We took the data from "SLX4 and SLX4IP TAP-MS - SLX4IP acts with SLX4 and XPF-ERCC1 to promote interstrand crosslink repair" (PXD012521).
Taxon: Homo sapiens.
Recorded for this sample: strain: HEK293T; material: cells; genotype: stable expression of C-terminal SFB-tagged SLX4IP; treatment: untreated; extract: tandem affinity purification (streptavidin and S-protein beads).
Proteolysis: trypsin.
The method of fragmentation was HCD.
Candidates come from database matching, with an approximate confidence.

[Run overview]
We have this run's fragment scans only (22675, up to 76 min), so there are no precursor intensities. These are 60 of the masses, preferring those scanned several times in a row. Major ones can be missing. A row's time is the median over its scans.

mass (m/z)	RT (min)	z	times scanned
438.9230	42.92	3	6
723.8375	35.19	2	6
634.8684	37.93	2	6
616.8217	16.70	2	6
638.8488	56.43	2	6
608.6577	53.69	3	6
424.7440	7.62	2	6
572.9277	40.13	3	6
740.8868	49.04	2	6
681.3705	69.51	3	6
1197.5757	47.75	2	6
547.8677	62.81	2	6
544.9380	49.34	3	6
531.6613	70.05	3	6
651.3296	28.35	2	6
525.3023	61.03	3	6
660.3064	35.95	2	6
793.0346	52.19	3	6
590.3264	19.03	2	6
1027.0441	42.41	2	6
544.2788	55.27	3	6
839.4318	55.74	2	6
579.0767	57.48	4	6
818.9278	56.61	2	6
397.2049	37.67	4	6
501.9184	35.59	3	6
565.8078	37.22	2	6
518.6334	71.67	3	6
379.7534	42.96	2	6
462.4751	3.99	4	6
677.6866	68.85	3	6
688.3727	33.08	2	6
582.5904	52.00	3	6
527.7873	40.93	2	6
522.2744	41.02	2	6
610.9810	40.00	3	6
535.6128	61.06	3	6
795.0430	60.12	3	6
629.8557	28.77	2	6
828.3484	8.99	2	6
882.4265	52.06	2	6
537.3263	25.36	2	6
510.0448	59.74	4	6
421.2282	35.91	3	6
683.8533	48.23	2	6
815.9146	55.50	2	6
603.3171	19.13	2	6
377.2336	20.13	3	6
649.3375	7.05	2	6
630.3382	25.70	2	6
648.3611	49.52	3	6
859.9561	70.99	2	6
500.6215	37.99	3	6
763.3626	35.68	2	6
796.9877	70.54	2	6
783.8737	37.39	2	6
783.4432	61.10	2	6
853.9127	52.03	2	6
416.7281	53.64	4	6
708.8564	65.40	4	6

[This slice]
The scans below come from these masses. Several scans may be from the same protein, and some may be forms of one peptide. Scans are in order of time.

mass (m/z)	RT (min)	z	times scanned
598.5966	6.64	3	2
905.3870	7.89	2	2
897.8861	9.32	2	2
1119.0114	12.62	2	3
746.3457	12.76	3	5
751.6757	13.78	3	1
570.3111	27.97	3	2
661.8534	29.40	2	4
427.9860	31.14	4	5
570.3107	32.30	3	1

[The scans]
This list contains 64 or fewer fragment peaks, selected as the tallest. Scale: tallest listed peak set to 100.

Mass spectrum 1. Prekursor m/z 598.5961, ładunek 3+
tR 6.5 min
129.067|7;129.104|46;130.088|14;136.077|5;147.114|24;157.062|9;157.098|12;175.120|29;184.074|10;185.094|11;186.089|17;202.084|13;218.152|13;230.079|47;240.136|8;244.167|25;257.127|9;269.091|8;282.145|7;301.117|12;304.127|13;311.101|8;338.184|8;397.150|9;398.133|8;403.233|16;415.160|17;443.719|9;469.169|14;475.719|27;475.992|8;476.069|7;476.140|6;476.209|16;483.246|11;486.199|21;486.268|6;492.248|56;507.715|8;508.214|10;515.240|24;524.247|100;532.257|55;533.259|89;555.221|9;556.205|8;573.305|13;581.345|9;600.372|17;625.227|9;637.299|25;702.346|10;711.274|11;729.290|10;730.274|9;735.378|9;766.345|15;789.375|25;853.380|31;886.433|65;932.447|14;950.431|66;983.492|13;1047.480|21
Identified fragments: 524.247 = y10 2+, 950.431 = y9, 886.433 = y9-CH4SO, 492.248 = y10-CH4SO 2+, 230.079 = b2, 129.104 = y1-H2O, 853.380 = y8, 475.719 = y9 2+, 789.375 = y8-CH4SO, 637.299 = y6, 515.240 = y10-H2O 2+, 147.114 = y1, 1047.480 = y10, 486.199 = b5, 186.089 = internal GQ, 415.160 = b4, 403.233 = y4, 766.345 = y7, 130.088 = y1-NH3, 469.169 = b5-NH3, 983.492 = y10-CH4SO, 573.305 = y6-CH4SO, 202.084 = a2, 218.152 = y2, 301.117 = internal DGQ, 157.098 = internal SP-CO, 185.094 = internal SP, 729.290 = b8-H2O, 702.346 = y7-CH4SO, 257.127 = internal GQA, 443.719 = y9-CH4SO 2+, 397.150 = b4-H2O, 730.274 = b8-NH3, 555.221 = b6-H2O, 398.133 = b4-NH3, 269.091 = b3-H2O, 556.205 = b6-NH3, 282.145 = internal SPP, 486.268 = y5-CH4SO
Assignment: NDGQASSSPPSESM[+15.9949]GQAK, 99%

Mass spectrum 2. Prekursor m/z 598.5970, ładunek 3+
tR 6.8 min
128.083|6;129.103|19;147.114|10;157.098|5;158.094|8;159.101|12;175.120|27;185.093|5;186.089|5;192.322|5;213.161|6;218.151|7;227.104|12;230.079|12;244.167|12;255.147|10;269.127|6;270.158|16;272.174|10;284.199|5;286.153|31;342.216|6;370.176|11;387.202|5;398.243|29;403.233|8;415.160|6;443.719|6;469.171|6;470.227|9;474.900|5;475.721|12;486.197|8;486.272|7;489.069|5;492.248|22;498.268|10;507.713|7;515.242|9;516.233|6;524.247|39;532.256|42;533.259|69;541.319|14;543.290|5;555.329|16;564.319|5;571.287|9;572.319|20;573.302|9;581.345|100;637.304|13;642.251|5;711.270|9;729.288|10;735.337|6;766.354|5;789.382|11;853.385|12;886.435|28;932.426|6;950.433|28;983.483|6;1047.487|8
Same precursor as scan 1 and at about the same time. The peaks in common include scan 1's y4, y6, y7, y8, y9, y9 2+, y10 and y10 2+.
Identified fragments: 524.247 = y10 2+, 886.435 = y9-CH4SO, 950.433 = y9, 492.248 = y10-CH4SO 2+, 129.103 = y1-H2O, 637.304 = y6, 853.385 = y8, 230.079 = b2, 475.721 = y9 2+, 789.382 = y8-CH4SO, 147.114 = y1, 729.288 = b8-H2O, 515.242 = y10-H2O 2+, 573.302 = y6-CH4SO, 403.233 = y4, 1047.487 = y10, 486.197 = b5, 218.151 = y2, 486.272 = y5-CH4SO, 415.160 = b4, 932.426 = y9-H2O, 443.719 = y9-CH4SO 2+, 983.483 = y10-CH4SO, 469.171 = b5-NH3, 642.251 = b7-H2O, 766.354 = y7
Assignment: NDGQASSSPPSESM[+15.9949]GQAK, 99%

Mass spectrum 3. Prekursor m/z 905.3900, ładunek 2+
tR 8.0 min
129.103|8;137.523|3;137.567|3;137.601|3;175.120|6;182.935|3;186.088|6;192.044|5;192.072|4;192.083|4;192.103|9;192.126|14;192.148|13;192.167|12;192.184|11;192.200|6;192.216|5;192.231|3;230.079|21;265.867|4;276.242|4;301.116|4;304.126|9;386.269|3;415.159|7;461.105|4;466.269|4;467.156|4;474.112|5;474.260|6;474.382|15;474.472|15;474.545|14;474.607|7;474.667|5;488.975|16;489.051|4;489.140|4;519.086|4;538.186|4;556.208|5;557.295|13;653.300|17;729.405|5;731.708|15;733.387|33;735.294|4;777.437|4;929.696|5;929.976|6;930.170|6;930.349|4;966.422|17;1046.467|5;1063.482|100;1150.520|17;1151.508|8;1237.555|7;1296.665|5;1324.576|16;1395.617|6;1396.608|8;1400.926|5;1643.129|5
Identified fragments: 1063.482 = y10, 230.079 = b2, 966.422 = y9, 1150.520 = y11, 653.300 = y6, 1324.576 = y13, 129.103 = y1-H2O, 1237.555 = y12, 415.159 = b4, 1395.617 = y14, 556.208 = b6-NH3, 1046.467 = y10-NH3, 301.116 = internal DGQ
Assignment: NDGQASSSPPSESM[+31.9898]GQAK, 40%

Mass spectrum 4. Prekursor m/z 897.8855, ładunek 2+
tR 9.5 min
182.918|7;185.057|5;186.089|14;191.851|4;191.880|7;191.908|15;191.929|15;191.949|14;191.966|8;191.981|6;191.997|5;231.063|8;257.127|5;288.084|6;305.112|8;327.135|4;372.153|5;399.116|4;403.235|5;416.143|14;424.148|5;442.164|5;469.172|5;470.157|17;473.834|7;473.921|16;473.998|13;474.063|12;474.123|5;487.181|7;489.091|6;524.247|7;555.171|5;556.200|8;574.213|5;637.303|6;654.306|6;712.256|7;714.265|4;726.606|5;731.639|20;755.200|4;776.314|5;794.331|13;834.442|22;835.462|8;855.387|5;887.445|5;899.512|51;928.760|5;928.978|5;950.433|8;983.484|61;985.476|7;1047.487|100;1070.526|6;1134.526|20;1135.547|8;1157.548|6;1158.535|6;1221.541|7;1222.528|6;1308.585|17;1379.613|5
Relative to scan 2, this peptide measures about 0.99 Da heavier. The peaks in common include scan 2's y4, y6, y9, y10 and y10 2+. Moved by the same mass: that scan's b2 to 231.063, b4 to 416.143, b5 to 487.181.
Identified fragments: 1047.487 = y10, 983.484 = y10-CH4SO, 1134.526 = y11, 1308.585 = y13, 470.157 = b5-NH3, 416.143 = b4, 556.200 = b6-H2O, 231.063 = b2, 950.433 = y9, 524.247 = y10 2+, 1221.541 = y12, 487.181 = b5, 288.084 = b3, 637.303 = y6, 1157.548 = y12-CH4SO, 1070.526 = y11-CH4SO, 403.235 = y4, 372.153 = internal DGQA, 1379.613 = y14, 469.172 = b5-H2O, 257.127 = internal GQA, 574.213 = b6, 399.116 = b4-NH3
Assignment: N[+0.9840]DGQASSSPPSESM[+15.9949]GQAK, 95%

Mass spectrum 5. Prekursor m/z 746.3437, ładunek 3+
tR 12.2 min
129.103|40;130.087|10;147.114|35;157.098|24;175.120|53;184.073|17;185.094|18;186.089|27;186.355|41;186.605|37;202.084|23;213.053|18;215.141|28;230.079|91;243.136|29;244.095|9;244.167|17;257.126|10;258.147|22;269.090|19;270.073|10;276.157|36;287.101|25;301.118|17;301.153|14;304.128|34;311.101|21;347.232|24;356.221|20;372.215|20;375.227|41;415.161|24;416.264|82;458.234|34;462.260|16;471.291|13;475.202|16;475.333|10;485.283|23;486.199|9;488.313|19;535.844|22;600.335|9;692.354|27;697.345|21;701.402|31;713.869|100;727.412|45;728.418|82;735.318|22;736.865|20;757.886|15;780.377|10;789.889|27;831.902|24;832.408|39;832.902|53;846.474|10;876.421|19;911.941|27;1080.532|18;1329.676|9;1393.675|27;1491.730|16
Against scan 2, the neutral mass is about 443.24 Da heavier. The peaks in common include scan 2's b2, b4, b5 and y1. Shifted by that mass, divided by the ion's charge: scan 2's y4 to 846.474 (y8 here), y6 to 1080.532 (y10 here), y9 to 1393.675 (y13 here), y9 2+ to 697.345 (y13 2+ here).
Identified fragments: 230.079 = b2, 832.902 = y16 2+, 129.103 = y1-H2O, 147.114 = y1, 911.941 = y18 2+, 1393.675 = y13, 287.101 = b3, 347.232 = y3, 415.161 = b4, 202.084 = a2, 697.345 = y13 2+, 736.865 = y14-H2O 2+, 269.090 = b3-H2O, 876.421 = y17 2+, 213.053 = b2-NH3, 1080.532 = y10, 301.118 = internal DGQ, 462.260 = y4, 130.087 = y1-NH3, 270.073 = b3-NH3, 846.474 = y8, 780.377 = y15-H2O 2+, 257.126 = internal GQA, 486.199 = b5, 1329.676 = y13-CH4SO
Assignment: NDGQASSSPPSESM[+15.9949]GQAKDSIK, 99%

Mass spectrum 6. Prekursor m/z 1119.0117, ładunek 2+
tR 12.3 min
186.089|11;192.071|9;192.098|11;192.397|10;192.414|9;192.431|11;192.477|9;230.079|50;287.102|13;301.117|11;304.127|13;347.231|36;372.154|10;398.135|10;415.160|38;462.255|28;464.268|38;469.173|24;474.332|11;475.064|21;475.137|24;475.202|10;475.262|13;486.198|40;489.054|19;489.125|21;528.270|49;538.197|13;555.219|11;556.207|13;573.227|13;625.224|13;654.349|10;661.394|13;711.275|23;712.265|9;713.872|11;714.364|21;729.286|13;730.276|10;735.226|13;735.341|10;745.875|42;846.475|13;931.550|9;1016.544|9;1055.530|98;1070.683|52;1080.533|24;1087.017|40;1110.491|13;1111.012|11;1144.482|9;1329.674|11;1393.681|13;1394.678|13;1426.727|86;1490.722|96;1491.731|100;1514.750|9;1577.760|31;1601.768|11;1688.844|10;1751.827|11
The same neutral mass as scan 5, at another charge and at about the same time. The peaks in common include scan 5's b3, b4, b5, y3, y4, y8, y10 and y13.
Identified fragments: 1491.731 = y14 isotope, 1490.722 = y14, 1426.727 = y14-CH4SO, 230.079 = b2, 745.875 = y14 2+, 1087.017 = precursor-CH4SO 2+, 486.198 = b5, 415.160 = b4, 347.231 = y3, 1577.760 = y15, 462.255 = y4, 469.173 = b5-NH3, 1080.533 = y10, 556.207 = b6-NH3, 287.102 = b3, 661.394 = y6, 1110.491 = precursor-NH3 2+, 1394.678 = y13 isotope, 573.227 = b6, 1393.681 = y13, 846.475 = y8, 729.286 = b8-H2O, 555.219 = b6-H2O, 301.117 = internal DGQ, 1751.827 = y17, 713.872 = y14-CH4SO 2+, 1329.674 = y13-CH4SO, 730.276 = b8-NH3, 372.154 = internal DGQA, 398.135 = b4-NH3, 1016.544 = y10-CH4SO
Assignment: NDGQASSSPPSESM[+15.9949]GQAKDSIK, 99%

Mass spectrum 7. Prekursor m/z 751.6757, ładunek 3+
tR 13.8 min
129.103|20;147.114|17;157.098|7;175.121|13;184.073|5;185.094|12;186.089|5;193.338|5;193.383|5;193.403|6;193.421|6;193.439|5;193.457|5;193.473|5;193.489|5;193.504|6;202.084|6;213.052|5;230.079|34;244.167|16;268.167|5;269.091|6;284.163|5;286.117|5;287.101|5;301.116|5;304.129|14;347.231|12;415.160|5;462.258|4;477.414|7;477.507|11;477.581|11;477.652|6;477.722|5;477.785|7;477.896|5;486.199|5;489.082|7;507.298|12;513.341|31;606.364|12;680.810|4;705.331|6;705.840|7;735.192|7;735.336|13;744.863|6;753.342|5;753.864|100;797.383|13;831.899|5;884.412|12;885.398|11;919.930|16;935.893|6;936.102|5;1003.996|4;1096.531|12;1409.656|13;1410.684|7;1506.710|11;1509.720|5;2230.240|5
Compared with scan 5, this peptide measures about 16.00 Da heavier. The peaks in common include that scan's b2, b3, b4, b5, y1, y3 and y4. Shifted by that mass, divided by the ion's charge: that scan's y10 to 1096.531, y13 to 1409.656, y13 2+ to 705.331, y17 2+ to 884.412, y18 2+ to 919.930.
Identified fragments: 753.864 = y14 2+, 230.079 = b2, 129.103 = y1-H2O, 147.114 = y1, 919.930 = y18 2+, 797.383 = y15 2+, 1409.656 = y13, 884.412 = y17 2+, 347.231 = y3, 1096.531 = y10, 185.094 = internal SP, 1506.710 = y14, 157.098 = internal SP-CO, 705.331 = y13 2+, 269.091 = b3-H2O, 744.863 = y14-H2O 2+, 202.084 = a2, 486.199 = b5, 415.160 = b4, 287.101 = b3, 301.116 = internal DGQ, 186.089 = internal GQ, 213.052 = b2-NH3, 831.899 = y16-H2O 2+, 462.258 = y4
Assignment: NDGQASSSPPSESM[+31.9898]GQAKDSIK, 85%

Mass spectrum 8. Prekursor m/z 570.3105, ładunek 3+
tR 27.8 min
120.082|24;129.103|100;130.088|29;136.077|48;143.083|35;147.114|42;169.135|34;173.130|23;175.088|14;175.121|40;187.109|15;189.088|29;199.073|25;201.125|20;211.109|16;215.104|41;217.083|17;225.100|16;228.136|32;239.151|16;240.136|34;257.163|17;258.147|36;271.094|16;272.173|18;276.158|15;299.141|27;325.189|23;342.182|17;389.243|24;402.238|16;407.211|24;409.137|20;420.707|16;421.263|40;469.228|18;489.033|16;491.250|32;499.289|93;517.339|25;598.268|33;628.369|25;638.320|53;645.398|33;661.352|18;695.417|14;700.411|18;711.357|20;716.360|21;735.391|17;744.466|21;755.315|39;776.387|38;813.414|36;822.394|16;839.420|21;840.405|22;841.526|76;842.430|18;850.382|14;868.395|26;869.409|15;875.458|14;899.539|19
Identified fragments: 129.103 = y1-H2O, 499.289 = internal QKLE, 841.526 = y7, 147.114 = y1, 421.263 = y7 2+, 755.315 = b7, 258.147 = y2-H2O, 143.083 = b2, 645.398 = y5, 130.088 = y1-NH3, 868.395 = b8, 628.369 = y5-NH3, 517.339 = y4, 389.243 = y3, 325.189 = internal PVQ, 840.405 = a8, 744.466 = y6, 276.158 = y2, 695.417 = internal PVQKLE, 850.382 = b8-H2O
Assignment: AAESHW[+15.9949]GLPVQKLEK, 55%; or AAESH[+15.9949]WGLPVQKLEK, 15%

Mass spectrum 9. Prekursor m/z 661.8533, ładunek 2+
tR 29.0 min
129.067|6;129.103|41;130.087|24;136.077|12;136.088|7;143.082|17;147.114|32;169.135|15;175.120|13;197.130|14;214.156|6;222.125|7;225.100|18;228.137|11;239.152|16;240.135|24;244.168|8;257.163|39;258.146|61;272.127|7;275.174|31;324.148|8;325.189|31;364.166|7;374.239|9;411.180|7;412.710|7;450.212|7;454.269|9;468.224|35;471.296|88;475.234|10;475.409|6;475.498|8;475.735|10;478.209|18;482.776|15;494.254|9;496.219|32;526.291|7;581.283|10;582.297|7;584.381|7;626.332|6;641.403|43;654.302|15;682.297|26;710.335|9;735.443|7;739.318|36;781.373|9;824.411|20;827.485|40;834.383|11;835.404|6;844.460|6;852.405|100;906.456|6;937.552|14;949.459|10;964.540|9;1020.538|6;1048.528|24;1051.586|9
Identified fragments: 852.405 = b8, 471.296 = y4, 258.146 = y2-NH3, 641.403 = y6, 129.103 = y1-H2O, 827.485 = y7, 257.163 = y2-H2O, 739.318 = b7, 468.224 = a5, 147.114 = y1, 496.219 = b5, 325.189 = internal PVQ, 275.174 = y2, 682.297 = b6, 130.087 = y1-NH3, 1048.528 = b10, 824.411 = a8, 225.100 = internal SH, 478.209 = b5-H2O, 143.082 = b2, 654.302 = a6, 482.776 = y8 2+, 169.135 = internal PV-CO, 197.130 = internal PV, 228.137 = internal VQ, 475.735 = b9 2+ isotope, 475.234 = b9 2+, 949.459 = b9, 374.239 = y3, 964.540 = y8, 454.269 = y4-NH3, 494.254 = internal HWGL, 324.148 = internal HW, 526.291 = y9 2+, 582.297 = y10-NH3 2+, 584.381 = y5, 411.180 = internal SHW, 272.127 = b3, 626.332 = y11 2+, 1020.538 = a10
Assignment: AAESHWGLPVQK, 99%

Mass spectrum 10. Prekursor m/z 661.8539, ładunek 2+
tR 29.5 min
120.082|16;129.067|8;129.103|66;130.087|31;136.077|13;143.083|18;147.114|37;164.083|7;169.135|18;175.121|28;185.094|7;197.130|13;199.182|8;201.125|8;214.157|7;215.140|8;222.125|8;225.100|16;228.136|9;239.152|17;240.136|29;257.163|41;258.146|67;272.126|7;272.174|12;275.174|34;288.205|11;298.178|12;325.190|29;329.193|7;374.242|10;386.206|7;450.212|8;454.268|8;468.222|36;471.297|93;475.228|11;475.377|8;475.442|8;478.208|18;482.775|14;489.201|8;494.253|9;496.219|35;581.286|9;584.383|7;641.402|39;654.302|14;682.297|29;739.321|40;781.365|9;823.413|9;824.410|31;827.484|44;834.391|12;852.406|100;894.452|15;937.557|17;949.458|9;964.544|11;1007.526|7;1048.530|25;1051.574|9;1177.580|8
Same precursor as scan 9. Shared peaks include scan 9's y2, y3, y4, y5, y6, y7, y8 and y8 2+.
Identified fragments: 852.406 = b8, 471.297 = y4, 258.146 = y2-NH3, 129.103 = y1-H2O, 827.484 = y7, 257.163 = y2-H2O, 739.321 = b7, 641.402 = y6, 147.114 = y1, 468.222 = a5, 496.219 = b5, 275.174 = y2, 824.410 = a8, 130.087 = y1-NH3, 682.297 = b6, 325.190 = internal PVQ, 1048.530 = b10, 478.208 = b5-H2O, 143.083 = b2, 169.135 = internal PV-CO, 225.100 = internal SH, 482.775 = y8 2+, 654.302 = a6, 197.130 = internal PV, 834.391 = b8-H2O, 964.544 = y8, 374.242 = y3, 494.253 = internal HWGL, 1051.574 = y9, 228.136 = internal VQ, 949.458 = b9, 454.268 = y4-NH3, 272.126 = b3, 584.383 = y5
Assignment: AAESHWGLPVQK, 99%

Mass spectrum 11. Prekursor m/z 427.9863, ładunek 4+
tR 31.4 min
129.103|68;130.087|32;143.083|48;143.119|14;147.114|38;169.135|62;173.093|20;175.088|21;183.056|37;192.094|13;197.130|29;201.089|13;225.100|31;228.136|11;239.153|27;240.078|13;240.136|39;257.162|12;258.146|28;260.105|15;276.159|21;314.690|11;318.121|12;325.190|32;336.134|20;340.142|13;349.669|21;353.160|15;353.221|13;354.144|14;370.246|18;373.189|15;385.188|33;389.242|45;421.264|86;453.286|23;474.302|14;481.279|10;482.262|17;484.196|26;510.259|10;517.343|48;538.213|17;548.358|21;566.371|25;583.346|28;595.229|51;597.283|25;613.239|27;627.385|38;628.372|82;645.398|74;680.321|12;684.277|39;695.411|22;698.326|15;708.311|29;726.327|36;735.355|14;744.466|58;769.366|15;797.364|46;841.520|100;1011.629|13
Identified fragments: 841.520 = y7, 421.264 = y7 2+, 628.372 = y5-NH3, 645.398 = y5, 129.103 = y1-H2O, 744.466 = y6, 517.343 = y4, 143.083 = b2, 389.242 = y3, 627.385 = y5-H2O, 147.114 = y1, 130.087 = y1-NH3, 325.190 = internal PVQ, 258.146 = y2-H2O, 484.196 = internal SHW[+15.9949]G, 566.371 = internal PVQKL, 453.286 = internal PVQK, 695.411 = internal PVQKLE, 276.159 = y2, 336.134 = internal ESH-H2O, 370.246 = internal QKL, 373.189 = internal W[+15.9949]GL, 354.144 = internal ESH, 1011.629 = y9, 314.690 = y5-NH3 2+
Assignment: AAESHW[+15.9949]GLPVQKLEK, 55%; or AAESH[+15.9949]WGLPVQKLEK, 20%

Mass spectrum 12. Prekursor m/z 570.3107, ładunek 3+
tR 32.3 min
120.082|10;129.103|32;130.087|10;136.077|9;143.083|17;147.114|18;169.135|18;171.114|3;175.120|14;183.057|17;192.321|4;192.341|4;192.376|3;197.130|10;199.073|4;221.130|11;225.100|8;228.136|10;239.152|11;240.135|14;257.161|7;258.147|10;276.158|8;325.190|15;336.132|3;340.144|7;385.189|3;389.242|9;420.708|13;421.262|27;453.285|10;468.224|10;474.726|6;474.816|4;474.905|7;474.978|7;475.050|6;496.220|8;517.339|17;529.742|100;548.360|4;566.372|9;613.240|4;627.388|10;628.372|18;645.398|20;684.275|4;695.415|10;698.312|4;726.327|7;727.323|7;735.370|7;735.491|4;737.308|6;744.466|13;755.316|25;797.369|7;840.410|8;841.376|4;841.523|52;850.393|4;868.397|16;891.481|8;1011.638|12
Compared with scan 10, this peptide measures about 386.22 Da heavier. The peaks in common include that scan's b2, b5 and y1.
Identified fragments: 841.523 = y7, 129.103 = y1-H2O, 421.262 = y7 2+, 755.316 = b7, 645.398 = y5, 147.114 = y1, 628.372 = y5-NH3, 143.083 = b2, 517.339 = y4, 868.397 = b8, 325.190 = internal PVQ, 744.466 = y6, 130.087 = y1-NH3, 695.415 = internal PVQKLE, 627.388 = y5-H2O, 258.147 = y2-H2O, 453.285 = internal PVQK, 468.224 = a5, 566.372 = internal PVQKL, 389.242 = y3, 496.220 = b5, 840.410 = a8, 276.158 = y2, 727.323 = a7, 737.308 = b7-H2O, 850.393 = b8-H2O
Assignment: AAESHW[+15.9949]GLPVQKLEK, 70%

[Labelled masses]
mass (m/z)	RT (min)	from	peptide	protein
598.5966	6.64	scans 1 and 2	NDGQASSSPPSESM[+15.9949]GQAK	SLX4IP
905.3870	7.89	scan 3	NDGQASSSPPSESM[+31.9898]GQAK (only a guess)	SLX4IP, if the peptide is right
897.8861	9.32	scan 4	N[+0.9840]DGQASSSPPSESM[+15.9949]GQAK	SLX4IP
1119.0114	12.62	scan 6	NDGQASSSPPSESM[+15.9949]GQAKDSIK	SLX4IP
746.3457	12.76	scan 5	NDGQASSSPPSESM[+15.9949]GQAKDSIK	SLX4IP
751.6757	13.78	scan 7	NDGQASSSPPSESM[+31.9898]GQAKDSIK	SLX4IP
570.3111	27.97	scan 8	AAESHW[+15.9949]GLPVQKLEK (uncertain)	SLX4IP, if the peptide is right
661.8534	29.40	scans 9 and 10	AAESHWGLPVQK	SLX4IP
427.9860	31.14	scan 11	AAESHW[+15.9949]GLPVQKLEK (uncertain)	SLX4IP, if the peptide is right
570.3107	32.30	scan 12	AAESHW[+15.9949]GLPVQKLEK (uncertain)	SLX4IP, if the peptide is right

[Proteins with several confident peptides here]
- Scans 1, 2, 4, 5, 6, 7, 9 and 10: 3 peptides of Protein SLX4IP (SLX4IP, Q5VYV7). These scans cover residues 206-239 of its 408 residues. Scans 3, 8, 11 and 12 may belong here too.